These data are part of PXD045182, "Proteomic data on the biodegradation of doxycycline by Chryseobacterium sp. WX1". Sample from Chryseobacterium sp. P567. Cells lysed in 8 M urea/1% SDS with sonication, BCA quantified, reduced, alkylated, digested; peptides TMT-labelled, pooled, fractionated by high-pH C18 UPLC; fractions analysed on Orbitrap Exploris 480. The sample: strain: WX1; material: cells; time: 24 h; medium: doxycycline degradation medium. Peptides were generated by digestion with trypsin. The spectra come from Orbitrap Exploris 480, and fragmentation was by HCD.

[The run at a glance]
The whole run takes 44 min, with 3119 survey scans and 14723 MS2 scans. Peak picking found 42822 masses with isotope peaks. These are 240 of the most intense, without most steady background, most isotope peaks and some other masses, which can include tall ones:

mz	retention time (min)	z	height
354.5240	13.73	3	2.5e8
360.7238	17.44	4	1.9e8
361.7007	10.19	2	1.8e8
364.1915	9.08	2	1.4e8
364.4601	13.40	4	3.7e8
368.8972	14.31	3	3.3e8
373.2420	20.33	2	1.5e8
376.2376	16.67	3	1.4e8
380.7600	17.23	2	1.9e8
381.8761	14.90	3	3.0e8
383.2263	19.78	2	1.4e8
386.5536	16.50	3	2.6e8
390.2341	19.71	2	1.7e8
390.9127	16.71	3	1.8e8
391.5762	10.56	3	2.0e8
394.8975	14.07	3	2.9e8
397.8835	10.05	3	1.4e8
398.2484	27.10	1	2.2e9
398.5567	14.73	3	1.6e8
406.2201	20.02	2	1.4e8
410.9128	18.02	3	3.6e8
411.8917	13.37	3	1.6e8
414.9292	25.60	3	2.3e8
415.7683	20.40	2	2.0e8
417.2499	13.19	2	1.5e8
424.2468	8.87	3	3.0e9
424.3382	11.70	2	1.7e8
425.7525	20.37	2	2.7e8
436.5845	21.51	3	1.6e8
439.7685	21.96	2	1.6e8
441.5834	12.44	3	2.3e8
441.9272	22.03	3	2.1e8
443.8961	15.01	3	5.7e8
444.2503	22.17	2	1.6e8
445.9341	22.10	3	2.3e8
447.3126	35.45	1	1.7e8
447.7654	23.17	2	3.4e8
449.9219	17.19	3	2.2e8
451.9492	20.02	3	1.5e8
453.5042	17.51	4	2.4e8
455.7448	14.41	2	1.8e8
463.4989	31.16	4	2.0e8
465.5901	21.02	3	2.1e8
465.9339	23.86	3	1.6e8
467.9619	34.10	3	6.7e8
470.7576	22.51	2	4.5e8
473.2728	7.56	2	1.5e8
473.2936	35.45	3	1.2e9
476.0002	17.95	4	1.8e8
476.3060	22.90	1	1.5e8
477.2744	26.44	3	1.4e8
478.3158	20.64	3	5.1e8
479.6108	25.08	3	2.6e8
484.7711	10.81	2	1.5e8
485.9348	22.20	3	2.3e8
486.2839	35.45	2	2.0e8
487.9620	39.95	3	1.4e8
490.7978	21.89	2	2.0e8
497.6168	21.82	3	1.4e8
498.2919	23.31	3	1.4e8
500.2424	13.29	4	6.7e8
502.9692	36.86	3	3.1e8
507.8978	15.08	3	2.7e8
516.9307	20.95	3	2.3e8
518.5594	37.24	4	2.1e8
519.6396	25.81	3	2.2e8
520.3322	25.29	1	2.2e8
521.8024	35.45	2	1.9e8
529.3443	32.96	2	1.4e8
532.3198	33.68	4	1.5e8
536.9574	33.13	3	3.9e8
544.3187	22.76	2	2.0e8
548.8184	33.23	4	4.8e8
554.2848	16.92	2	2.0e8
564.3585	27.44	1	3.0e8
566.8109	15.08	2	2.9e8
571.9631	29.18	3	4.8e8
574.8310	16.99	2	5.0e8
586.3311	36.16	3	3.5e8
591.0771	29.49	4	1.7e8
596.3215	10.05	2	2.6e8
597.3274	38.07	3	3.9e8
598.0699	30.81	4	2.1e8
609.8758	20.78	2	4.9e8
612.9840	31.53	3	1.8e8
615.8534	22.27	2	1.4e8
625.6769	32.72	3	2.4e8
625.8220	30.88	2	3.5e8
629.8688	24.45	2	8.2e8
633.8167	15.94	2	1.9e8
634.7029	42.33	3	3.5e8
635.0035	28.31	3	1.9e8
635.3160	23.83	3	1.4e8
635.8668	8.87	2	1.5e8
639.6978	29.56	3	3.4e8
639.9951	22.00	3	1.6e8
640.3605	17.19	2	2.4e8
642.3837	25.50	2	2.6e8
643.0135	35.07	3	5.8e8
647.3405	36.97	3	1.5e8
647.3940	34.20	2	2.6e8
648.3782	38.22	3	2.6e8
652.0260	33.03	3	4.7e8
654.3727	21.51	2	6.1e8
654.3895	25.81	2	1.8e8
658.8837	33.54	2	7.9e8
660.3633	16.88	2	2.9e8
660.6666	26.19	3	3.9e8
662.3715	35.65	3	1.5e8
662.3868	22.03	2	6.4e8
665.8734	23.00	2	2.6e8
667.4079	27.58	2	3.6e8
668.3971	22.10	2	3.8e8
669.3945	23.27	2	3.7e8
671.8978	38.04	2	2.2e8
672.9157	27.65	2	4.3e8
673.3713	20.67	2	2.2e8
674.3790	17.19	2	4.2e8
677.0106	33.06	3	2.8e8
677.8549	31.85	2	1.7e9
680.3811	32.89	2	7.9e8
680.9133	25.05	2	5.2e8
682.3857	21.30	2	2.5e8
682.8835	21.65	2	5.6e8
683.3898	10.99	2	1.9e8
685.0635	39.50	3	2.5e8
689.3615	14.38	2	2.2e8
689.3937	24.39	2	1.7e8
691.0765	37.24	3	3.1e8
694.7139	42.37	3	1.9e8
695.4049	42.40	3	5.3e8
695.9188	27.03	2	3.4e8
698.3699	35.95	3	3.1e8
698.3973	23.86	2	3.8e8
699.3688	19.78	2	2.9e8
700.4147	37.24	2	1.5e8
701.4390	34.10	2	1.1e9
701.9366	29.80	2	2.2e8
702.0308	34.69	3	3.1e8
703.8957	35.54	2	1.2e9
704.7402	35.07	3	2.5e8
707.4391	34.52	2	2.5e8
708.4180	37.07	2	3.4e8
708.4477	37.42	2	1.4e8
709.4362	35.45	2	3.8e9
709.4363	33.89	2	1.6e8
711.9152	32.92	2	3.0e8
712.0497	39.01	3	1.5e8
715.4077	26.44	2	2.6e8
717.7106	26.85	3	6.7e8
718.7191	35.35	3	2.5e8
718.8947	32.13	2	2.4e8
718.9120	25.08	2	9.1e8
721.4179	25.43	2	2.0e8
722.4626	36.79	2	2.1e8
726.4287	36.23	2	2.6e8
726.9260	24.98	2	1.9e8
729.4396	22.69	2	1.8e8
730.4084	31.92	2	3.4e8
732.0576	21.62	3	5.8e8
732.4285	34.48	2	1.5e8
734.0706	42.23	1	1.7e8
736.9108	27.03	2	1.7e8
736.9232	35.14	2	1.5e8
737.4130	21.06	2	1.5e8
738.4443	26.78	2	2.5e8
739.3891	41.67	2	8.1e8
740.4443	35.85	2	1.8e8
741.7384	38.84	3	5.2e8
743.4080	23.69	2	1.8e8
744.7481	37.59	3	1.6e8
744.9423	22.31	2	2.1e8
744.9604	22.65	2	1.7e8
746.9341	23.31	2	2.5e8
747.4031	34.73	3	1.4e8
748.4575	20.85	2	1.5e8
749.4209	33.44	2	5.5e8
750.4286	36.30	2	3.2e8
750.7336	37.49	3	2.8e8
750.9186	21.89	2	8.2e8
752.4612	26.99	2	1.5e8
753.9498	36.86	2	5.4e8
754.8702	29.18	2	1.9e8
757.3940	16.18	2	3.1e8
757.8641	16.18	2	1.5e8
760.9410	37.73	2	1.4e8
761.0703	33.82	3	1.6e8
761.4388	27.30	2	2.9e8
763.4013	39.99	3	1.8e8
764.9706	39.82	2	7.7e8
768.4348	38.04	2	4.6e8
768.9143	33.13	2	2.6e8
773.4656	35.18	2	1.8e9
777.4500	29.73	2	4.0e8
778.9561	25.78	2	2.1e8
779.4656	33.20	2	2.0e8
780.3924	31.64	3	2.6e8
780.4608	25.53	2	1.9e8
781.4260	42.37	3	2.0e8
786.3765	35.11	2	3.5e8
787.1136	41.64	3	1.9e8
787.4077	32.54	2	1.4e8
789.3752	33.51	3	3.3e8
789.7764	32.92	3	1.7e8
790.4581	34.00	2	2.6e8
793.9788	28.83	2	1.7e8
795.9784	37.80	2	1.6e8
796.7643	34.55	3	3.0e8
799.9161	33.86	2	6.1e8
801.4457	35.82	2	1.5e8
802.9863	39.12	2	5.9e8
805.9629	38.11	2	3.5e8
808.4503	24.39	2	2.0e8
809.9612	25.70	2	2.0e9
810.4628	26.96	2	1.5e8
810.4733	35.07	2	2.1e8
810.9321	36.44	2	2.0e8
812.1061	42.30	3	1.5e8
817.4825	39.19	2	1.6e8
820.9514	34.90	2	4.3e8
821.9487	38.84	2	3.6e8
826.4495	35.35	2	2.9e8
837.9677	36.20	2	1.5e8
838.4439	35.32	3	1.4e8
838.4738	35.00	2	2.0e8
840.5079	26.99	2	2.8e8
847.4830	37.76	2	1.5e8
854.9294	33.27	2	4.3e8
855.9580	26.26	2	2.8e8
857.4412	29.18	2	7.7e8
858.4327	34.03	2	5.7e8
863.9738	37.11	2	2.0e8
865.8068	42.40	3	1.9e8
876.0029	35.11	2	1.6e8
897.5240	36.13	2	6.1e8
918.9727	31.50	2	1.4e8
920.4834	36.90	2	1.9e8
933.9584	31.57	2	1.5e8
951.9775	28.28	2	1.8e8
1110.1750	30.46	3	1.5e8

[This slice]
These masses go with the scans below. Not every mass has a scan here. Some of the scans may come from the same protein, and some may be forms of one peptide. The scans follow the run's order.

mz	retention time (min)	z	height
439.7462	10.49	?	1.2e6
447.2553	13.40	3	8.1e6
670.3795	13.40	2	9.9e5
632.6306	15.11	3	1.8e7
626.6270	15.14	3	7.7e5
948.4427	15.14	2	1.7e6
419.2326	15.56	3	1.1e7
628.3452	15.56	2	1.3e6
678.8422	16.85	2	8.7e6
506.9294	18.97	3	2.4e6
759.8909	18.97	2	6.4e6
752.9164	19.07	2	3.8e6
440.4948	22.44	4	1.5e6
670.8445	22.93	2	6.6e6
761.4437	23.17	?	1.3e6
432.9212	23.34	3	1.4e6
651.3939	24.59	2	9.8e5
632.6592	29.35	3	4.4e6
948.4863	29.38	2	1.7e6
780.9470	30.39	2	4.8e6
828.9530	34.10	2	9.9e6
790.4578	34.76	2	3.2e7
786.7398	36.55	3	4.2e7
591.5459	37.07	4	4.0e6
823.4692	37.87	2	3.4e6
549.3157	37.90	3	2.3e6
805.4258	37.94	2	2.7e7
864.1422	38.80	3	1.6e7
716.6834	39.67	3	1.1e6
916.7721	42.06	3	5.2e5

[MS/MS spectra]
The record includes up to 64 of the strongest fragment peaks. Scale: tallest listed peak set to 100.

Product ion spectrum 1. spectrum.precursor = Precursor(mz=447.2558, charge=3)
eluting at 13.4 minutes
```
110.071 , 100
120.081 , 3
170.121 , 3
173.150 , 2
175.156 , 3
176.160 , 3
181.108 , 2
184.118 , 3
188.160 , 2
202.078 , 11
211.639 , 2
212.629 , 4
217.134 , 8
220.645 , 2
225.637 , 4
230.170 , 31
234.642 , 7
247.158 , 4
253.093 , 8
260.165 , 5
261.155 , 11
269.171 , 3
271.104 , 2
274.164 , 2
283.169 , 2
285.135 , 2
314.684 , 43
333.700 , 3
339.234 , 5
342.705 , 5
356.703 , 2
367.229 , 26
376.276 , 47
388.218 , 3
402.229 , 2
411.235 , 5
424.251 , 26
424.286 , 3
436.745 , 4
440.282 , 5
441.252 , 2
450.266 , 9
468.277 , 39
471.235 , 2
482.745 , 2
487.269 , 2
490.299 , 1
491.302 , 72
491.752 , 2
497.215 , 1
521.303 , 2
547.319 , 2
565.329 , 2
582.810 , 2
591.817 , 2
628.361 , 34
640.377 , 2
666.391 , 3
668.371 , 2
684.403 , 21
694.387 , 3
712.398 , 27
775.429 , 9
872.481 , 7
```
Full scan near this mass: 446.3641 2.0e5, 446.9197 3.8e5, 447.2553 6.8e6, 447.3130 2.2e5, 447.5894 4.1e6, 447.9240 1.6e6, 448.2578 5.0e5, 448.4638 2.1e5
Assignments:
y1 +K[TMT6plex]	376.276
y2 +N[Deamidated]	491.302
y3 +H	628.361
y3^2	314.684
y4 +F	775.429
y4^2	388.218
y5 +P	872.481
y5^2	436.745
y6^2 +T	487.269
b1 +[TMT6plex]-H	367.229
b1^2	184.118
b2 +T	468.277
b2^2	234.642
b3 +P	565.329
b3^2	283.169
b4 +F	712.398
b4^2	356.703
b6^2 +HN[Deamidated]	482.745
b2-H2O	450.266
b2-H2O^2	225.637
b3-H2O	547.319
b3-H2O^2	274.164
b4-H2O	694.387
a1	339.234
a2	440.282
a4	684.403
parent-H2O^3	441.252
HN[Deamidated] internal	253.093
FH internal	285.135
PFHN[Deamidated] internal	497.215
immonium H	110.071
immonium F	120.081
whole tag	230.170
Proposed sequence: [TMT6plex]-HTPFHN[Deamidated]K[TMT6plex] 0.99

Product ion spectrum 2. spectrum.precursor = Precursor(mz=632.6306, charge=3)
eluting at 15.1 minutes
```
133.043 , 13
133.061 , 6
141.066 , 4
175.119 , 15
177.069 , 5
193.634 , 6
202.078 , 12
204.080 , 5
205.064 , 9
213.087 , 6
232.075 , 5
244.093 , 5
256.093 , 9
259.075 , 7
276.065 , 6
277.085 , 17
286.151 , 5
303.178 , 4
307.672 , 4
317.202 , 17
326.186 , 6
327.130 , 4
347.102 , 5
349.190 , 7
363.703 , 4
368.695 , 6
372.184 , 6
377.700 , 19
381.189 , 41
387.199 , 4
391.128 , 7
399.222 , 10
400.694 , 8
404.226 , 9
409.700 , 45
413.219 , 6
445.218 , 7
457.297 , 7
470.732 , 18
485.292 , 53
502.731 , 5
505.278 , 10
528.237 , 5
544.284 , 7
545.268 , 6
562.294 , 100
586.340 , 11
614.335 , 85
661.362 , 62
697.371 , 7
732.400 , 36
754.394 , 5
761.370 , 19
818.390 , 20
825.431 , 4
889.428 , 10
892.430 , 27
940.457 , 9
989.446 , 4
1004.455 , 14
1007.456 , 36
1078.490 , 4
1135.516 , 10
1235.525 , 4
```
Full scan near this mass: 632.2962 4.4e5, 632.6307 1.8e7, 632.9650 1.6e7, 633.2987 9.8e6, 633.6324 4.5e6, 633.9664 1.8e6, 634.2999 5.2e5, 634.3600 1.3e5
Assignments:
y1 +R	175.119
y2 +Q	303.178
y3 +T	404.226
y5 +GT	562.294
y6 +V	661.362
y7 +A	732.400
y8 +C[Carbamidomethyl]	892.430
y9 +D	1007.456
y10 +A	1078.490
y11 +G	1135.516
b1 +[TMT6plex]-S	317.202
b3 +PA	485.292
b4 +E	614.335
b5 +M[Oxidation]	761.370
b6 +G	818.390
b7 +A	889.428
b8 +D	1004.455
b10 +C[Carbamidomethyl]A	1235.525
y2-NH3	286.151
y3-NH3	387.199
y5-H2O	544.284
y5-NH3	545.268
y9-H2O	989.446
b5-CH4SO	697.371
b6-CH4SO	754.394
b7-CH4SO	825.431
b8-CH4SO	940.457
a3	457.297
a4	586.340
M[Oxidation]G-CO internal	177.069
C[Carbamidomethyl]A-CO internal	204.080
M[Oxidation]G internal	205.064
C[Carbamidomethyl]A internal	232.075
GAD internal	244.093
EM[Oxidation]-H2O internal	259.075
DC[Carbamidomethyl] internal	276.065
EM[Oxidation] internal	277.085
ADC[Carbamidomethyl] internal	347.102
M[Oxidation]GAD internal	391.128
immonium C(cam)	133.043
Proposed sequence: [TMT6plex]-SPAEM[Oxidation]GADC[Carbamidomethyl]AVGTTQR 0.99

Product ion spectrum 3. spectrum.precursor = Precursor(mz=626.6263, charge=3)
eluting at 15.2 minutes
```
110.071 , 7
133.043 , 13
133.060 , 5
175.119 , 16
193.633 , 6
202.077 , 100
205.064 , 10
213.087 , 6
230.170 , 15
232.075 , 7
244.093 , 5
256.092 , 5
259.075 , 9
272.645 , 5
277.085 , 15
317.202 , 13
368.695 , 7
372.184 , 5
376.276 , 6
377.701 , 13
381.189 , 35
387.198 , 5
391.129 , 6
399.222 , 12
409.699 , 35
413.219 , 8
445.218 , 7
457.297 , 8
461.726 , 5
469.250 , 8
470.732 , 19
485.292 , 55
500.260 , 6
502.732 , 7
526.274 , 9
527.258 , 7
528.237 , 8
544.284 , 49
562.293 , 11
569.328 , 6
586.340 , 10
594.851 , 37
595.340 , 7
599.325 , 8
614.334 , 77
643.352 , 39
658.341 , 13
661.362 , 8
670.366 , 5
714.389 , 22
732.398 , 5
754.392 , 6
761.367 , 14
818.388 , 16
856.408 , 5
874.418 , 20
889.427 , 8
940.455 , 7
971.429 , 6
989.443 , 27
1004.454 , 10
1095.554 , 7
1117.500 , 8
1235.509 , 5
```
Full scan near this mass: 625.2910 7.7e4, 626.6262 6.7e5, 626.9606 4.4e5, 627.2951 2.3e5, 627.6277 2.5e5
Assignments: no assignments
Proposed sequence: none found

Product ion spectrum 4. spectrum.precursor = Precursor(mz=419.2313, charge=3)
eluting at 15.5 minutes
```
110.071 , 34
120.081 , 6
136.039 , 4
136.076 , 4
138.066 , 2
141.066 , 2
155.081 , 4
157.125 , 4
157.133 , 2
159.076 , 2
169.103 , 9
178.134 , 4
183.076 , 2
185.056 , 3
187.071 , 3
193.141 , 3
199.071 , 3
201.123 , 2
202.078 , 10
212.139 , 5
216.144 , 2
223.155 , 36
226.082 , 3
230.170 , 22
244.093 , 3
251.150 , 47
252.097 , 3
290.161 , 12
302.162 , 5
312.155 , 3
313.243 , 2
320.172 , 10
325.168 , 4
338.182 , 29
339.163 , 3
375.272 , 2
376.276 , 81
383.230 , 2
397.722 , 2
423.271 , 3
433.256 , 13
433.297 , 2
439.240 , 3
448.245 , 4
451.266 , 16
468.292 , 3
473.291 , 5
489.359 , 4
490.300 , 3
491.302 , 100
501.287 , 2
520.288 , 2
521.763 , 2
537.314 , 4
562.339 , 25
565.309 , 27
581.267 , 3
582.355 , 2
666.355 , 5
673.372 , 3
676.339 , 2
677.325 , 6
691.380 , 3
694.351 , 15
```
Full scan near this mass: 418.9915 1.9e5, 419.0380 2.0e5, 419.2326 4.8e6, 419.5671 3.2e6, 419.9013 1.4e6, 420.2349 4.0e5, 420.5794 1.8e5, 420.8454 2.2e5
Assignments:
y1 +K[TMT6plex]	376.276
y2 +D	491.302
y3 +A	562.339
y4 +E	691.380
b2 +HI	251.150
b3 +S	338.182
b4 +L	451.266
b5 +N	565.309
b6 +E	694.351
y2-H2O	473.291
y4-H2O	673.372
b3-H2O	320.172
b4-H2O	433.256
b6-H2O	676.339
b6-NH3	677.325
b6-NH3^2	339.163
a2	223.155
a4	423.271
a5	537.314
a6	666.355
AD-CO internal	159.076
AD internal	187.071
IS internal	201.123
NE-H2O internal	226.082
NE internal	244.093
immonium H	110.071
whole tag	230.170
Proposed sequence: HISLNEADK[TMT6plex] 0.99

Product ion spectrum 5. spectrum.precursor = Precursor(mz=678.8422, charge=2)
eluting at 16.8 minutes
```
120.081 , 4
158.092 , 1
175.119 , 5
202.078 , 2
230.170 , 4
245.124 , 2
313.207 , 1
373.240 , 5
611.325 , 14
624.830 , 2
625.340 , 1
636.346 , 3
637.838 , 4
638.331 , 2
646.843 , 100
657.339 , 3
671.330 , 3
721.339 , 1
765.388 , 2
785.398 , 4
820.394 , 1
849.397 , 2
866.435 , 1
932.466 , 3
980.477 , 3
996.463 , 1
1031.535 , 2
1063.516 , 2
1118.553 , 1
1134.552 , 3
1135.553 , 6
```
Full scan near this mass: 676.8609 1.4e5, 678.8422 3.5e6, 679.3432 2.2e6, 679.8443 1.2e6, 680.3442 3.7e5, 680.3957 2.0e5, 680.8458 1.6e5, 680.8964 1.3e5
Assignments:
y1 +R	175.119
y5	636.346
y6 +E	765.388
y7 +T	866.435
y8 +N	980.477
b4	721.339
b5 +Q	849.397
b6 +F	996.463
y1-NH3	158.092
y2-NH3	245.124
b4-CH4SO	657.339
b5-CH4SO	785.398
b6-CH4SO	932.466
b7-CH4SO	1031.535
parent-CH4SO^2	646.843
immonium F	120.081
whole tag	230.170
Proposed sequence: [TMT6plex]-M[Oxidation]NTEQFVSR 0.90

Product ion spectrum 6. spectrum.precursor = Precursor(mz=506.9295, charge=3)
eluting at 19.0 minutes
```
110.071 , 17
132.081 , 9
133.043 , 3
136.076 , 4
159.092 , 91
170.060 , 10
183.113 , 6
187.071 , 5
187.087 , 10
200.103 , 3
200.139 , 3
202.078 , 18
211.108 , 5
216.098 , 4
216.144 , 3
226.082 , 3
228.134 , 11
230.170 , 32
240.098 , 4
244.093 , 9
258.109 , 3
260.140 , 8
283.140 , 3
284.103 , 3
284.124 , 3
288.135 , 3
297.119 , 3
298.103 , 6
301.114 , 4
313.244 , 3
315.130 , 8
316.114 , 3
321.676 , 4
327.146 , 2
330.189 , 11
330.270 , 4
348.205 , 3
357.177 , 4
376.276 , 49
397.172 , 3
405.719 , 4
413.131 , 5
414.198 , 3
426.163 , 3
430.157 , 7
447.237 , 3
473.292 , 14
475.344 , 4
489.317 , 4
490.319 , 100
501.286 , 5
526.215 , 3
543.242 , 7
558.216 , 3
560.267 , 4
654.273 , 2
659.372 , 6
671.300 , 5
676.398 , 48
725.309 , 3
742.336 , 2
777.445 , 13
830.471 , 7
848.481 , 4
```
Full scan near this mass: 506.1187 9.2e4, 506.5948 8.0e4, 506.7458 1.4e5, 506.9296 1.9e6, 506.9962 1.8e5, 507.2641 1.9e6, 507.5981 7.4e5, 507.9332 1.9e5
Assignments:
y1 +K[TMT6plex]	376.276
y2 +N	490.319
y3 +W	676.398
y4 +T	777.445
y5 +A	848.481
b2 +IN	228.134
b3 +E	357.177
b4 +G	414.198
b5 +E	543.242
b6 +Q	671.300
b7 +A	742.336
y2-NH3	473.292
y3-NH3	659.372
y3-NH3^2	330.189
y5-H2O	830.471
b2-NH3	211.108
b4-NH3	397.172
b5-NH3	526.215
b6-NH3	654.273
b7-NH3	725.309
a2	200.139
EG internal	187.071
QA internal	200.103
NE-CO internal	216.098
NE-H2O internal	226.082
EQ-H2O internal	240.098
NE internal	244.093
EQ internal	258.109
TW-CO internal	260.140
TW internal	288.135
GEQ-H2O internal	297.119
EGE-H2O internal	298.103
NEG internal	301.114
GEQ internal	315.130
EGE internal	316.114
NEGE internal	430.157
immonium W	159.092
whole tag	230.170
Proposed sequence: INEGEQATWNK[TMT6plex] 0.99

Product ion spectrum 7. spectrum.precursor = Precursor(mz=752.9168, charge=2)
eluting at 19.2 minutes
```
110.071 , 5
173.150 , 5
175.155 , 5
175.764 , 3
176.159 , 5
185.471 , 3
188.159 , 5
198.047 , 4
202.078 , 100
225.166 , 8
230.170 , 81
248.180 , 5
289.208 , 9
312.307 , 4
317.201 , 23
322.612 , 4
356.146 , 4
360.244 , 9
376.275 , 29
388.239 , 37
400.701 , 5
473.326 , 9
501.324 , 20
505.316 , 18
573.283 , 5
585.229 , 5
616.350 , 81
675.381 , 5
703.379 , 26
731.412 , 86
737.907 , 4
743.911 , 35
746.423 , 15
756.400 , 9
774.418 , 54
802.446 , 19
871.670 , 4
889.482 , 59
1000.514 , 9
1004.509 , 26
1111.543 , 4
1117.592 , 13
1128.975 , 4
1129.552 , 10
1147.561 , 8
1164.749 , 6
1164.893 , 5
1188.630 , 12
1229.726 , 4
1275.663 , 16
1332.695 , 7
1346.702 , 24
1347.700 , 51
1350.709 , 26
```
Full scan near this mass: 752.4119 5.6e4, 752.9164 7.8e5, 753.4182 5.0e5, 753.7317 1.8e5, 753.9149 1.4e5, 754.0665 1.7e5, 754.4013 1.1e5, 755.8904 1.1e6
Assignments:
y1 +K[TMT6plex]	376.275
y2 +E	505.316
y4 +PE	731.412
y5 +A	802.446
y6 +S	889.482
y7 +D	1004.509
y8 +I	1117.592
y9 +A	1188.630
b1 +[TMT6plex]-S	317.201
b2 +A	388.239
b3 +I	501.324
b4 +D	616.350
b5 +S	703.379
b6 +A	774.418
b8 +PE	1000.514
b9 +E	1129.552
b9-H2O	1111.543
a1	289.208
a2	360.244
a3	473.326
a6	746.423
parent-H2O^2	743.911
PEE internal	356.146
whole tag	230.170
Proposed sequence: [TMT6plex]-SAIDSAPEEK[TMT6plex] 0.99

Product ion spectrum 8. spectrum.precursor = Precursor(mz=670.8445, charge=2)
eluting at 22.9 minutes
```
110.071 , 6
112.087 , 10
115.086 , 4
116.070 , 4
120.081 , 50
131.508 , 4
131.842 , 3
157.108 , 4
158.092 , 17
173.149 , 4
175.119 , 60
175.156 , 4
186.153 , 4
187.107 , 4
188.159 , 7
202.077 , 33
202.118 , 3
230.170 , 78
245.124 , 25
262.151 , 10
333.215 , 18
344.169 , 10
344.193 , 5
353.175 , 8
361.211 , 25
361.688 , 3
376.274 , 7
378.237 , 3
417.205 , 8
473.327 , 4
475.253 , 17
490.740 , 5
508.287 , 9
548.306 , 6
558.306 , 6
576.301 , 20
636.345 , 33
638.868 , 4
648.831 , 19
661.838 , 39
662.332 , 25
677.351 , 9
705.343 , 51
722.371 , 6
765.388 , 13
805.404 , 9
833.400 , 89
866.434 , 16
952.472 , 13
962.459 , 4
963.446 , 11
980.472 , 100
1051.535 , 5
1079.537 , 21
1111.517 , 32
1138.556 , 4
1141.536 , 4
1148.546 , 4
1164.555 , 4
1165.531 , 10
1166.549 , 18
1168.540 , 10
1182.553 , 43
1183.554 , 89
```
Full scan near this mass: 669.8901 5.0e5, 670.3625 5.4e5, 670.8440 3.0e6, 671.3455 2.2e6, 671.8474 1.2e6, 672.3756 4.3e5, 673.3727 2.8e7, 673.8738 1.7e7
Compared with scan 5, this peptide measures about 16.00 Da lighter. Shared peaks include that scan's y1, y5, y6 and y7. Moved by the same mass: that scan's b4 to 705.343, b5 to 833.400, b6 to 980.472.
Assignments:
y1 +R	175.119
y2 +S	262.151
y4 +FV	508.287
y5 +Q	636.345
y6 +E	765.388
y7 +T	866.434
y8^2 +N	490.740
b1 +[TMT6plex]-M	361.211
b2 +N	475.253
b3 +T	576.301
b4 +E	705.343
b5 +Q	833.400
b6 +F	980.472
b7 +V	1079.537
y1-H2O	157.108
y1-NH3	158.092
y2-NH3	245.124
y3-NH3	344.193
b6-H2O	962.459
b6-NH3	963.446
a1	333.215
a3	548.306
a4	677.351
a5	805.404
a6	952.472
parent-H2O^2	661.838
parent-NH3^2	662.332
VS internal	187.107
immonium R-NH3	112.087
immonium F	120.081
whole tag	230.170
Proposed sequence: [TMT6plex]-MNTEQFVSR 0.99

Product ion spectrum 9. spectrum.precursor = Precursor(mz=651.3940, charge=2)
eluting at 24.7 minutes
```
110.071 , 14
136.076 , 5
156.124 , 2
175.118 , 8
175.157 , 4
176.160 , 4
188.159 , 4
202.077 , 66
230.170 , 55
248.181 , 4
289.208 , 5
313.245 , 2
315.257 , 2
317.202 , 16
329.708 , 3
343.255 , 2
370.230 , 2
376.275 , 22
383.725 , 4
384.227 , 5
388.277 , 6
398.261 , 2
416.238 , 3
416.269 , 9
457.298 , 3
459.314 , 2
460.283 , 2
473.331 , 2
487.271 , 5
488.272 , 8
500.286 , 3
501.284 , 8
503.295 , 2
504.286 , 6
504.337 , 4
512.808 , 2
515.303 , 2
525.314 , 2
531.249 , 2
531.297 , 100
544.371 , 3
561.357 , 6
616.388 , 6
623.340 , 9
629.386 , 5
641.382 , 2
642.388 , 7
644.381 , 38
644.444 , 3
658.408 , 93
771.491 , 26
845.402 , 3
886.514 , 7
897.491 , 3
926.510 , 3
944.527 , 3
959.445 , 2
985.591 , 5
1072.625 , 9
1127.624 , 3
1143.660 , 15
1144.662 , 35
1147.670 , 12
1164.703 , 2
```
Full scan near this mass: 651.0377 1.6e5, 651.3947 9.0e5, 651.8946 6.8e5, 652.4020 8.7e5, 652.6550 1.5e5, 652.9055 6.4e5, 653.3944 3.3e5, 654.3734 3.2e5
Assignments:
y1 +K[TMT6plex]	376.275
y2 +Q	504.337
y3 +G	561.357
y4 +P	658.408
y4^2	329.708
y5 +I	771.491
y6 +D	886.514
y7 +V	985.591
b1 +[TMT6plex]-S	317.202
b2 +V	416.269
b3 +D	531.297
b4 +I	644.381
b7 +PGQ	926.510
y4-NH3	641.382
b2-H2O	398.261
a1	289.208
a2	388.277
a3	503.295
a4	616.388
parent-H2O^2	642.388
whole tag	230.170
Proposed sequence: [TMT6plex]-SVDIPGQK[TMT6plex] 0.99

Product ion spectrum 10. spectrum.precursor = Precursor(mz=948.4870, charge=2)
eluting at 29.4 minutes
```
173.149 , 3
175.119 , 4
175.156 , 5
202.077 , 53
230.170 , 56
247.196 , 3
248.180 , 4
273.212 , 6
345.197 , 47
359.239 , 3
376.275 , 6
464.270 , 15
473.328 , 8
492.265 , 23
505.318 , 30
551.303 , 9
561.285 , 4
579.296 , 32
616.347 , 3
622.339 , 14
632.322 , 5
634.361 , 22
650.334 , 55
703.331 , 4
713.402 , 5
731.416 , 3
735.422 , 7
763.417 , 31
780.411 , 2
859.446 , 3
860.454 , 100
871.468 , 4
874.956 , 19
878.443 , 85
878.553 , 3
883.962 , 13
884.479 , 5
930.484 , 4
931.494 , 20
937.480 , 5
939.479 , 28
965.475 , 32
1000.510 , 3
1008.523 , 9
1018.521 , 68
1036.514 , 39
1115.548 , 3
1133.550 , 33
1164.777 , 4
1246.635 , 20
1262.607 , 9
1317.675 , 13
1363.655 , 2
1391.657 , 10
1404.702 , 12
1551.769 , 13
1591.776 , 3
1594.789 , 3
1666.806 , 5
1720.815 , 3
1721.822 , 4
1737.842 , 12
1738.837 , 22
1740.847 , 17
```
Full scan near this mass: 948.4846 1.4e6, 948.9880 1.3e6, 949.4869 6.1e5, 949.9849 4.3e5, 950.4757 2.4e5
Assignments:
y2 +K[TMT6plex]E	505.318
y3 +E	634.361
y5 +PE	860.454
y6 +A	931.494
y7 +S	1018.521
y9 +ID	1246.635
y10 +A	1317.675
y11 +S	1404.702
y12 +F	1551.769
b1 +[TMT6plex]-D	345.197
b2 +F	492.265
b3 +S	579.296
b4 +A	650.334
b5 +I	763.417
b6 +D	878.443
b7 +S	965.475
b8 +A	1036.514
b10 +PE	1262.607
b11 +E	1391.657
b12^2 +K[TMT6plex]	874.956
y3-H2O	616.347
y7-H2O	1000.510
b3-H2O	561.285
b4-H2O	632.322
b9-H2O	1115.548
a2	464.270
a3	551.303
a4	622.339
a5	735.422
a7	937.480
a8	1008.523
a11	1363.655
parent-H2O^2	939.479
PEEK[TMT6plex] internal	713.402
whole tag	230.170
Proposed sequence: [TMT6plex]-DFSAIDSAPEEK[TMT6plex]E 0.99

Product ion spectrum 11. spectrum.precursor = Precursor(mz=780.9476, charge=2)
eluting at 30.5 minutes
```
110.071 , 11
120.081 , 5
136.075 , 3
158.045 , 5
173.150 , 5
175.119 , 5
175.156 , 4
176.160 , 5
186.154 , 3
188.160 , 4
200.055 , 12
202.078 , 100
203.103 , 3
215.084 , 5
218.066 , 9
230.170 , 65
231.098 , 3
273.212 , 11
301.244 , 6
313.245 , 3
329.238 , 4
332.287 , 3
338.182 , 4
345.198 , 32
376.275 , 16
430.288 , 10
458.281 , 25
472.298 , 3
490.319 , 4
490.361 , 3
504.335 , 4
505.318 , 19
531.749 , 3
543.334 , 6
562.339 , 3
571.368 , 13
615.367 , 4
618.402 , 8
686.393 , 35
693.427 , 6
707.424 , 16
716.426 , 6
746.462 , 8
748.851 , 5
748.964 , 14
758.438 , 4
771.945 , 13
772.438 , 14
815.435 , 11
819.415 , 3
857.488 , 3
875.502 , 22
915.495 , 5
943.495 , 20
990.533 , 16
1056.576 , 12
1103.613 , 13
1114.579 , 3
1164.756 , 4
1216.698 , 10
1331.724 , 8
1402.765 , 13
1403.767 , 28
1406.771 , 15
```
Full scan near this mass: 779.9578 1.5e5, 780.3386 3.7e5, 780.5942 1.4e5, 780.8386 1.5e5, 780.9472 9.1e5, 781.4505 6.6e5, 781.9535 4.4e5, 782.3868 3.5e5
Assignments:
y2 +K[TMT6plex]E	505.318
y3 +I	618.402
y4 +Q	746.462
y5 +E	875.502
y6 +D	990.533
y7 +I	1103.613
y8 +I	1216.698
b1 +[TMT6plex]-D	345.198
b2 +I	458.281
b3 +I	571.368
b4 +D	686.393
b5 +E	815.435
b6 +Q	943.495
b7 +I	1056.576
b8^2 +K[TMT6plex]	707.424
y5-H2O	857.488
a2	430.288
a6	915.495
parent-H2O^2	771.945
parent-NH3^2	772.438
whole tag	230.170
Proposed sequence: [TMT6plex]-DIIDEQIK[TMT6plex]E 0.99

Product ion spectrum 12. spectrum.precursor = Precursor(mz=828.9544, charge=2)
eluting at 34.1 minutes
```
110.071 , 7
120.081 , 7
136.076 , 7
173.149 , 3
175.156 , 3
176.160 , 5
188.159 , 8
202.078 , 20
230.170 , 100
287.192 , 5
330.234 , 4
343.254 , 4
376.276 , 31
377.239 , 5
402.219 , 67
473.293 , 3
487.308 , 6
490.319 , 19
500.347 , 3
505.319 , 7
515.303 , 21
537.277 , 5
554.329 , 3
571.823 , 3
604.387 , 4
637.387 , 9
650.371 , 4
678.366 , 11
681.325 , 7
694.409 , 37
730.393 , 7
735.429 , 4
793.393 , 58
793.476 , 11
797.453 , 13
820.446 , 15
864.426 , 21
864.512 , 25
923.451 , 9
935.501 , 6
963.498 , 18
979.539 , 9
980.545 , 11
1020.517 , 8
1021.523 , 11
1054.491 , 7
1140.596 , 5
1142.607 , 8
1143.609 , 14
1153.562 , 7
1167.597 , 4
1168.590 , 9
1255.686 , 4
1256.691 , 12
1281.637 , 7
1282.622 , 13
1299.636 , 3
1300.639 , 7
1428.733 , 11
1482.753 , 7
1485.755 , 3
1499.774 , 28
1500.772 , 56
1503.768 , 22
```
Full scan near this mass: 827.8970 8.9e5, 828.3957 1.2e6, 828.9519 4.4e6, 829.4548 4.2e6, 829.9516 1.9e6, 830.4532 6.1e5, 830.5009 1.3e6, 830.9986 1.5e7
Assignments:
y1 +K[TMT6plex]	376.276
y2 +N	490.319
y3 +F	637.387
y4 +G	694.409
y5 +V	793.476
y6 +A	864.512
y7 +D	979.539
y8 +Y	1142.607
y9 +I	1255.686
b1 +[TMT6plex]-G	287.192
b2 +D	402.219
b3 +I	515.303
b4 +Y	678.366
b5 +D	793.393
b6 +A	864.426
b7 +V	963.498
b8 +G	1020.517
b9 +F	1167.597
b10 +N	1281.637
y2-NH3	473.293
a3	487.308
a4	650.371
a7	935.501
parent-NH3^2	820.446
immonium F	120.081
immonium Y	136.076
whole tag	230.170
y7 13C	980.545
Proposed sequence: [TMT6plex]-GDIYDAVGFNK[TMT6plex] 0.99

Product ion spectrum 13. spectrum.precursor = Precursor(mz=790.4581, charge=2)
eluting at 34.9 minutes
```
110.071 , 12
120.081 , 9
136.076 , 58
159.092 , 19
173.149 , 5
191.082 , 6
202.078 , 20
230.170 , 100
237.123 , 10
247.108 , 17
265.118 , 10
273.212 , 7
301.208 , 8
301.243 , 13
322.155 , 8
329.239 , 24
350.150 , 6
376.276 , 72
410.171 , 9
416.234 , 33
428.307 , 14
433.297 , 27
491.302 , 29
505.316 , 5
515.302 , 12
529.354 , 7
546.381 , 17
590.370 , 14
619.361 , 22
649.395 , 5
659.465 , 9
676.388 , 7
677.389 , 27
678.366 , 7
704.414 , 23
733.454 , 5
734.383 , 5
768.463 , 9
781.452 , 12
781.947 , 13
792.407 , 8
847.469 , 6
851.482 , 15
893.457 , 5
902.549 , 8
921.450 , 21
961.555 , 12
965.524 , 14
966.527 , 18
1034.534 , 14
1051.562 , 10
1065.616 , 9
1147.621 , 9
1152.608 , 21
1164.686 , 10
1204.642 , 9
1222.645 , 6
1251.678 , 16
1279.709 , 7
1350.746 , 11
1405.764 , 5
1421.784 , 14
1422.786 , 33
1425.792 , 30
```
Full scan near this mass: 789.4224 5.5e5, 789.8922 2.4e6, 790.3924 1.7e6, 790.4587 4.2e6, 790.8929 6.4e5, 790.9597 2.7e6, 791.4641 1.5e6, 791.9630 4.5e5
Assignments:
y1 +K[TMT6plex]	376.276
y2 +G	433.297
y3 +I	546.381
y4 +I	659.465
y6 +NE	902.549
y7 +Y	1065.616
y8 +V	1164.686
y9 +D	1279.709
b1 +[TMT6plex]-A	301.208
b2 +D	416.234
b3 +V	515.302
b4 +Y	678.366
b5 +N	792.407
b6 +E	921.450
b7 +I	1034.534
b8 +I	1147.621
b9 +G	1204.642
y3-NH3	529.354
a1	273.212
a6	893.457
parent-H2O^2	781.452
parent-NH3^2	781.947
immonium Y	136.076
whole tag	230.170
Proposed sequence: [TMT6plex]-ADVYNEIIGK[TMT6plex] 0.99

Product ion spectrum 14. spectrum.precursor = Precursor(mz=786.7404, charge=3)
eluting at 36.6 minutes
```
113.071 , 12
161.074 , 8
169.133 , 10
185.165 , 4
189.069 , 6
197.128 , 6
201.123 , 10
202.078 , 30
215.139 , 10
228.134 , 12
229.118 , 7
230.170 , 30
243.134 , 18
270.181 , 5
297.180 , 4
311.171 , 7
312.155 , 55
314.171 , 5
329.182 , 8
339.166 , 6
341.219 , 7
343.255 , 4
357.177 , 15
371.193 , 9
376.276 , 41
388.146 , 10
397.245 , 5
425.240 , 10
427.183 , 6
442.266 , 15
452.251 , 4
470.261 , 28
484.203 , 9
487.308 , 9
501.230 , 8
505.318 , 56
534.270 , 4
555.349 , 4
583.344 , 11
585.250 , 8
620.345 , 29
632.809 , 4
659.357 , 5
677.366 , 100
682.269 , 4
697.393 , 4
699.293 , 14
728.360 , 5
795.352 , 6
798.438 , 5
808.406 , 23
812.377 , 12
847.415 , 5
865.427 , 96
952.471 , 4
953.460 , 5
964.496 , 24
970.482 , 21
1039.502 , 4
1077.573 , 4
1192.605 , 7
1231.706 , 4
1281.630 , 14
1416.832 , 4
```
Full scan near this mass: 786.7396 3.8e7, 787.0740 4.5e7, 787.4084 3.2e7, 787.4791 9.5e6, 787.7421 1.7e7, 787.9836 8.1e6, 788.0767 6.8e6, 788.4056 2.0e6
Assignments:
y1 +K[TMT6plex]	376.276
y2 +E	505.318
y3 +D	620.345
y4 +G	677.366
y5 +M	808.406
y6 +G	865.427
y7 +V	964.496
y8 +I	1077.573
y9 +D	1192.605
b2 +IE	243.134
b3 +A	314.171
b4 +G	371.193
b5 +V	470.261
b6 +I	583.344
b7 +N	697.393
b8 +T	798.438
b10 +GD	970.482
b13 +PVD	1281.630
y2-H2O	487.308
y4-H2O	659.357
y6-H2O	847.415
b5-H2O	452.251
b10-H2O	952.471
b10-NH3	953.460
a2	215.139
a5	442.266
a6	555.349
GM-CO internal	161.074
PV-CO internal	169.133
GM internal	189.069
PV internal	197.128
DI-CO internal	201.123
IN internal	228.134
DI internal	229.118
GVI internal	270.181
INT-H2O internal	311.171
DPV internal	312.155
INT internal	329.182
AGVI internal	341.219
EAGV internal	357.177
NTGD internal	388.146
PVDI internal	425.240
DPVD internal	427.183
whole tag	230.170
Proposed sequence: IEAGVINTGDPVDIVGMGDEK[TMT6plex] 0.99

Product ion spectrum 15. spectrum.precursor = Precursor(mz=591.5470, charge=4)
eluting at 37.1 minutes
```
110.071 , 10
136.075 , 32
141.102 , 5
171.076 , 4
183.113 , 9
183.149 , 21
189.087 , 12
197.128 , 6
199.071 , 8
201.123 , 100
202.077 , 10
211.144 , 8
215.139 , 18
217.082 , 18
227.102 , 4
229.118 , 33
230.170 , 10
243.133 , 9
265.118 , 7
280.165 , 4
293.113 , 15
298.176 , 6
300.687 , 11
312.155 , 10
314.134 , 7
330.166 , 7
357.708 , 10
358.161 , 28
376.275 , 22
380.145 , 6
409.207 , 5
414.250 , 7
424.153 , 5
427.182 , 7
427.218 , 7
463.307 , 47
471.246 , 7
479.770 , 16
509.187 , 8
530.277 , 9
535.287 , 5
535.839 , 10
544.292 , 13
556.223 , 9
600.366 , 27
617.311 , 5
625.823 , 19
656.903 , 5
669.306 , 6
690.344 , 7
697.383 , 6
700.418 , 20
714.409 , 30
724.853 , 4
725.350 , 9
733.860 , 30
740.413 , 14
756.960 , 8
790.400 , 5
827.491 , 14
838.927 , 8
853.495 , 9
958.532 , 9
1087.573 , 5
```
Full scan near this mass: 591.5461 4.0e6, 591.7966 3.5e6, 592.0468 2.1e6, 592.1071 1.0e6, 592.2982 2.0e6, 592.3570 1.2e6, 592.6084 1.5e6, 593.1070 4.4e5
Assignments:
y1 +K[TMT6plex]	376.275
y2 +S	463.307
y3 +H	600.366
y3^2	300.687
y4 +N	714.409
y4^2	357.708
y5 +L	827.491
y5^2	414.250
y6 +M	958.532
y6^2	479.770
y7 +E	1087.573
y7^2	544.292
y8^2 +Y	625.823
y9^2 +E	690.344
y10^2 +S	733.860
y11^2 +L	790.400
y12^2 +P	838.927
b2 +DL	229.118
b3 +E	358.161
b4 +I	471.246
y4-NH3	697.383
y7-H2O^2	535.287
y8-NH3^2	617.311
y10-H2O^2	724.853
y10-NH3^2	725.350
b6-H2O	669.306
a2	201.123
a3	330.166
PL-CO internal	183.149
SE-CO internal	189.087
SE-H2O internal	199.071
PL internal	211.144
LE-CO internal	215.139
SE internal	217.082
EP internal	227.102
LE internal	243.133
EY-CO internal	265.118
PLS-H2O internal	280.165
EY internal	293.113
PLS internal	298.176
SEP internal	314.134
SEY internal	380.145
YEM internal	424.153
ISEP internal	427.218
SEYE internal	509.187
immonium H	110.071
immonium Y	136.075
whole tag	230.170
Proposed sequence: DLEISEPLSEYEMLNHSK[TMT6plex] 0.99

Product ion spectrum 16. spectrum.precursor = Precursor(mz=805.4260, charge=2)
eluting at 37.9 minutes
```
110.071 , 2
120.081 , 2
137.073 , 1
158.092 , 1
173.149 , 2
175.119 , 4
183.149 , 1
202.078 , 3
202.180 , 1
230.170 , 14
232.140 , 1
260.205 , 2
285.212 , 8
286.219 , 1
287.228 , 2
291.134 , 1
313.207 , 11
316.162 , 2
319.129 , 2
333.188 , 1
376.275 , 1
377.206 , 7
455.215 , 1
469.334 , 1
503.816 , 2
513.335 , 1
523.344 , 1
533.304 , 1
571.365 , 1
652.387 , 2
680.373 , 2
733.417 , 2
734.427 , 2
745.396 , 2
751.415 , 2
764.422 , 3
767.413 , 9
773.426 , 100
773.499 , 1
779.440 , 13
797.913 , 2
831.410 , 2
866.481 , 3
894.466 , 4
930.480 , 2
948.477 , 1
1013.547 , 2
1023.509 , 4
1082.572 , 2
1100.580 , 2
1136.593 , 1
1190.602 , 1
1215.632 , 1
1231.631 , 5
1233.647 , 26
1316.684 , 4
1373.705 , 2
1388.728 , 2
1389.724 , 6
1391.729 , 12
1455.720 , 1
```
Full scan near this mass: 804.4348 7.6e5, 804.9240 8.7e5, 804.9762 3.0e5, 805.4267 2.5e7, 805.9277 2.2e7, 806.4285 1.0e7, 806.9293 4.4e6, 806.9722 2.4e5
Assignments:
y1 +R	175.119
y2 +G	232.140
y3 +T	333.188
y5 +SI	533.304
y6 +F	680.373
y7 +V	779.440
y8 +D	894.466
y9 +E	1023.509
y10 +I	1136.593
y11 +P	1233.647
b1 +[TMT6plex]-M[Oxidation]	377.206
b5	831.410
b6 +V	930.480
y1-NH3	158.092
y3-NH3	316.162
y11-H2O	1215.632
b3-CH4SO	523.344
b4-CH4SO	652.387
b5-CH4SO	767.413
b6-CH4SO	866.481
b7-CH4SO	1013.547
b8-CH4SO	1100.580
parent-CH4SO^2	773.426
PIED internal	455.215
immonium F	120.081
whole tag	230.170
Proposed sequence: [TMT6plex]-M[Oxidation]PIEDVFSITGR 0.99

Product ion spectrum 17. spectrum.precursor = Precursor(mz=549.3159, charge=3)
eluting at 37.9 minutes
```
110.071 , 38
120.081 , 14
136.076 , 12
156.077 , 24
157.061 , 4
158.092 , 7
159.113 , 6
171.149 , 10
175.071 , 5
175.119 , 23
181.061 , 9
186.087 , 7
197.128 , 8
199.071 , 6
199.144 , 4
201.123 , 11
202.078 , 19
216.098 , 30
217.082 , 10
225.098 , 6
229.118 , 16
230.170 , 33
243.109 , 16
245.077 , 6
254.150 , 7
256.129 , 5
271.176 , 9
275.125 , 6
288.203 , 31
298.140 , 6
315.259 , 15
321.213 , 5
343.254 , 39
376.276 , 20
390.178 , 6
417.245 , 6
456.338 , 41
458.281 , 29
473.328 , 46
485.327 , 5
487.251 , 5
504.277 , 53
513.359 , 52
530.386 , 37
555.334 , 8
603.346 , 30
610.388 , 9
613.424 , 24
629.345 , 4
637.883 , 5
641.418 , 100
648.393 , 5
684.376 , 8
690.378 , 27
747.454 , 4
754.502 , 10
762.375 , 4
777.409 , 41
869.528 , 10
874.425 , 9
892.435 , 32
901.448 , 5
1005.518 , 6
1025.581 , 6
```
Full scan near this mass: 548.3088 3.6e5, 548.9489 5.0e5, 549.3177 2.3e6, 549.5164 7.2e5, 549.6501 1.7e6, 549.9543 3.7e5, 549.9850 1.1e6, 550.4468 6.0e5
Assignments:
y1 +R	175.119
y2 +L	288.203
y3 +E	417.245
y4 +S	504.277
y5 +V	603.346
y6 +S	690.378
y7 +S	777.409
y8 +D	892.435
y9 +L	1005.518
b1 +[TMT6plex]-I	343.254
b2 +L	456.338
b3 +G	513.359
b4 +Q	641.418
b5 +L	754.502
b6 +D	869.528
y1-NH3	158.092
y2-NH3	271.176
y4-NH3	487.251
y8-H2O	874.425
b8-H2O	1025.581
a1	315.259
a4	613.424
SS-H2O internal	157.061
SS internal	175.071
GQ internal	186.087
SE-H2O internal	199.071
LD-CO internal	201.123
SE internal	217.082
LD internal	229.118
whole tag	230.170
Proposed sequence: [TMT6plex]-ILGQLDSSVSELR 0.99

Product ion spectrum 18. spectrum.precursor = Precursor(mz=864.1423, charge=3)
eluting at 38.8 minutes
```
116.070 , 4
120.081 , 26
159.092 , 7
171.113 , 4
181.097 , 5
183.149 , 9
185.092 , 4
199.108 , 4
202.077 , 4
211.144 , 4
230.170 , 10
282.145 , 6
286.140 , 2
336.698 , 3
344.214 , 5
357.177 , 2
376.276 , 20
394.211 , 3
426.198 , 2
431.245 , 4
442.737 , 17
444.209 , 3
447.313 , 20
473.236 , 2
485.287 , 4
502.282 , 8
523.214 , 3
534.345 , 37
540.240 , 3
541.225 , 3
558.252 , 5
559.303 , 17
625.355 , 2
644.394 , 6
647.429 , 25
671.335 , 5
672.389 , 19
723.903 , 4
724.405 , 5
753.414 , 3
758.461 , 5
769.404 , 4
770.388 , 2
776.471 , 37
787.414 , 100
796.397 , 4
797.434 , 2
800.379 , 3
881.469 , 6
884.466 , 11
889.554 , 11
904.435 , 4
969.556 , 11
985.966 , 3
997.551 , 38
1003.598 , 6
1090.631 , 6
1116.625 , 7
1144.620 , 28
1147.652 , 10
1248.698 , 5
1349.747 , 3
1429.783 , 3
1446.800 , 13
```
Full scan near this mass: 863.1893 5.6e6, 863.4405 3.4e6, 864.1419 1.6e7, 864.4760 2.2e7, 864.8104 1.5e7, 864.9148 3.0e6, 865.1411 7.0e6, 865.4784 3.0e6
Assignments:
y1 +K[TMT6plex]	376.276
y2 +A	447.313
y3 +S	534.345
y4 +L	647.429
y5 +E	776.471
y6 +I	889.554
y7 +N	1003.598
y8 +S	1090.631
y9 +G	1147.652
b1 +[TMT6plex]-N	344.214
b2 +S	431.245
b3 +A	502.282
b4 +G	559.303
b5 +I	672.389
b6 +D	787.414
b7 +P	884.466
b8 +I	997.551
b9 +F	1144.620
y5-H2O	758.461
b6-H2O	769.404
b6-NH3	770.388
a5	644.394
a8	969.556
a9	1116.625
GI internal	171.113
PT-H2O internal	181.097
PI-CO internal	183.149
PT internal	199.108
PI internal	211.144
GID internal	286.140
NIE internal	357.177
SNIE internal	444.209
DPIF internal	473.236
immonium F	120.081
whole tag	230.170
Proposed sequence: [TMT6plex]-NSAGIDPIFPTVGSNIELSAK[TMT6plex] at M+2 0.90

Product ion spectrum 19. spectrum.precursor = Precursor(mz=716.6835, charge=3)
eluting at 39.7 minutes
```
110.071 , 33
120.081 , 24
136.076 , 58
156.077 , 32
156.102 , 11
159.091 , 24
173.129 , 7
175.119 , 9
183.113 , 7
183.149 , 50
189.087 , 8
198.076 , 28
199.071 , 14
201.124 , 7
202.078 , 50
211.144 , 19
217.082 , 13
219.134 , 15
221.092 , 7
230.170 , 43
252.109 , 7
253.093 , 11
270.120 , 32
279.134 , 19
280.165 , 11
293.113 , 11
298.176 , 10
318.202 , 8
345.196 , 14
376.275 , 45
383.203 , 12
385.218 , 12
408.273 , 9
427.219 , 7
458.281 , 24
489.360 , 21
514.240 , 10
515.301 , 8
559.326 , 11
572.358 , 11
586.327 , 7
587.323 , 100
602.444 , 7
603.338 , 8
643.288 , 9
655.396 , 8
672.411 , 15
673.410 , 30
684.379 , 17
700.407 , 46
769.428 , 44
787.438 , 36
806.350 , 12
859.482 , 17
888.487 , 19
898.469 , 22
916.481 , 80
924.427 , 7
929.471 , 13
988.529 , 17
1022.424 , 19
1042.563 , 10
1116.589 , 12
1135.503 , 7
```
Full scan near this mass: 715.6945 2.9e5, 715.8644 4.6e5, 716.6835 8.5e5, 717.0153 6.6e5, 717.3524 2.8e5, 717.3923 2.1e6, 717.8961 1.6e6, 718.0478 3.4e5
Assignments:
y1 +H	156.077
y2 +N	270.120
y3 +L	383.203
y4 +M	514.240
y5 +E	643.288
y6 +Y	806.350
y8 +SE	1022.424
y9 +L	1135.503
b1 +[TMT6plex]-D	345.196
b2 +L	458.281
b3 +E	587.323
b4 +I	700.407
b5 +S	787.438
b6 +E	916.481
y2-H2O	252.109
y2-NH3	253.093
b5-H2O	769.428
b6-H2O	898.469
a3	559.326
a4	672.411
a6	888.487
IS-CO internal	173.129
IS-H2O internal	183.113
PL-CO internal	183.149
SE-CO internal	189.087
SE-H2O internal	199.071
IS internal	201.124
PL internal	211.144
SE internal	217.082
PLS-H2O internal	280.165
EY internal	293.113
PLS internal	298.176
ISEP internal	427.219
immonium H	110.071
immonium Y	136.076
whole tag	230.170
Proposed sequence: [TMT6plex]-DLEISEPLSEYEMLNH 0.99

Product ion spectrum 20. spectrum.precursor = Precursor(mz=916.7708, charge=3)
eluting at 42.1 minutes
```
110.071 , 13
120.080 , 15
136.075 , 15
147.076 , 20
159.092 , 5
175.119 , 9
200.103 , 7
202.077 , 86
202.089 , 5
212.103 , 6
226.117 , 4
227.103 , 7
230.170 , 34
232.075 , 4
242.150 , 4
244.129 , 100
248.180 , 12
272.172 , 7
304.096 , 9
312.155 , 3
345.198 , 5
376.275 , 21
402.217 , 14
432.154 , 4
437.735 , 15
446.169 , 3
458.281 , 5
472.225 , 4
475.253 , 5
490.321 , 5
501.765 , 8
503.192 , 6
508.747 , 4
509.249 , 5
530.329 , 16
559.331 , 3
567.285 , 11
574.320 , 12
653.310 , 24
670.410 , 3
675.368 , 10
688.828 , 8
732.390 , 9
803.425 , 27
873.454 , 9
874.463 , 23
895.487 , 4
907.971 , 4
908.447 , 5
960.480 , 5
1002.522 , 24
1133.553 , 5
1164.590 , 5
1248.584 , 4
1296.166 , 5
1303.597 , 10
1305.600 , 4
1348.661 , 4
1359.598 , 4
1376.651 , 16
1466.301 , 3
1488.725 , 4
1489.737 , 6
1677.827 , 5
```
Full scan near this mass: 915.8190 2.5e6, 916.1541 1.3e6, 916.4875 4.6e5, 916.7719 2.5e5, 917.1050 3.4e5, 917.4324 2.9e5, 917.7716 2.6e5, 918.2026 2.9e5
Assignments:
y1 +Q	147.076
y2 +P	244.129
y4 +PM	472.225
b2 +[TMT6plex]-NM	475.253
b3 +V	574.320
b4 +T	675.368
b5 +G	732.390
b6 +A	803.425
b7 +A	874.463
b8 +Q	1002.522
b9 +M	1133.553
b10 +D	1248.584
b11 +G	1305.600
b12 +A	1376.651
b13 +I	1489.737
y2-H2O	226.117
y2-NH3	227.103
a12	1348.661
GAA internal	200.103
GAI internal	242.150
MDG internal	304.096
QMDG internal	432.154
AQMD internal	446.169
whole tag	230.170
Proposed sequence: [TMT6plex]-NMVTGAAQMDGAILVC[Carbamidomethyl]AATDGPMPQ 0.99

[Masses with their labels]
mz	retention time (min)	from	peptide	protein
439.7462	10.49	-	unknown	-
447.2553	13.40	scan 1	[TMT6plex]-HTPFHN[Deamidated]K[TMT6plex]	tuf
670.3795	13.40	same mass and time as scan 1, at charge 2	[TMT6plex]-HTPFHN[Deamidated]K[TMT6plex]	tuf
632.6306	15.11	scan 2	[TMT6plex]-SPAEM[Oxidation]GADC[Carbamidomethyl]AVGTTQR	gcvP
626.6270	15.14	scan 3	unknown	-
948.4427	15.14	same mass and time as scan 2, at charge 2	[TMT6plex]-SPAEM[Oxidation]GADC[Carbamidomethyl]AVGTTQR	gcvP
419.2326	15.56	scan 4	HISLNEADK[TMT6plex]	gcvP
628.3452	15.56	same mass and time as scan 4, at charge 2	HISLNEADK[TMT6plex]	gcvP
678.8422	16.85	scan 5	[TMT6plex]-M[Oxidation]NTEQFVSR	gcvP
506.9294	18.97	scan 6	INEGEQATWNK[TMT6plex]	bamA
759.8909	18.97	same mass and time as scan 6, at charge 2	INEGEQATWNK[TMT6plex]	bamA
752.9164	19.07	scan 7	[TMT6plex]-SAIDSAPEEK[TMT6plex]	a variant or close relative of tuf
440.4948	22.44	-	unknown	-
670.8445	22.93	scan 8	[TMT6plex]-MNTEQFVSR	gcvP
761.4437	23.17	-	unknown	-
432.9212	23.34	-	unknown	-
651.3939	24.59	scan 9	[TMT6plex]-SVDIPGQK[TMT6plex]	bamA
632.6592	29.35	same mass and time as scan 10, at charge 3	[TMT6plex]-DFSAIDSAPEEK[TMT6plex]E	a variant or close relative of tuf
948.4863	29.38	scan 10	[TMT6plex]-DFSAIDSAPEEK[TMT6plex]E	a variant or close relative of tuf
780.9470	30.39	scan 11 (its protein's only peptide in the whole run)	[TMT6plex]-DIIDEQIK[TMT6plex]E	Penicillinase repressor (A0A0N0IWL4) (rests on one peptide)
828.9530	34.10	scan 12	[TMT6plex]-GDIYDAVGFNK[TMT6plex]	bamA
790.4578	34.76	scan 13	[TMT6plex]-ADVYNEIIGK[TMT6plex]	bamA
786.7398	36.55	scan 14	IEAGVINTGDPVDIVGMGDEK[TMT6plex]	tuf
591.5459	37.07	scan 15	DLEISEPLSEYEMLNHSK[TMT6plex]	gcvP
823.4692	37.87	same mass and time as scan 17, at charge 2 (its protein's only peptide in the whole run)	[TMT6plex]-ILGQLDSSVSELR	histidine kinase (A0A411DQR1) (rests on one peptide)
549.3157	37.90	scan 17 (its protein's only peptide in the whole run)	[TMT6plex]-ILGQLDSSVSELR	histidine kinase (A0A411DQR1) (rests on one peptide)
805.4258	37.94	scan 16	[TMT6plex]-M[Oxidation]PIEDVFSITGR	tuf
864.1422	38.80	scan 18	[TMT6plex]-NSAGIDPIFPTVGSNIELSAK[TMT6plex] at M+2	a variant or close relative of bamA
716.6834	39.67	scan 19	[TMT6plex]-DLEISEPLSEYEMLNH	gcvP
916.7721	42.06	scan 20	[TMT6plex]-NMVTGAAQMDGAILVC[Carbamidomethyl]AATDGPMPQ	tuf

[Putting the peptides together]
- Scans 1, 7, 10, 14, 16 and 20: 6 peptides of Elongation factor Tu (tuf, A0A0N0ZV85, Chryseobacterium indologenes) or of its close relatives.
- Scans 2, 4, 5, 8, 15 and 19: 5 peptides of glycine dehydrogenase (aminomethyl-transferring) (gcvP, A0A411DL98, Chryseobacterium indologenes). These scans cover residues 1-18, 47-64 and 253-268 of its 952 residues.
- Scans 6, 9, 12, 13 and 18: 5 peptides of Outer membrane protein assembly factor BamA (bamA, A0A411DNP8, Chryseobacterium indologenes) or of its close relatives.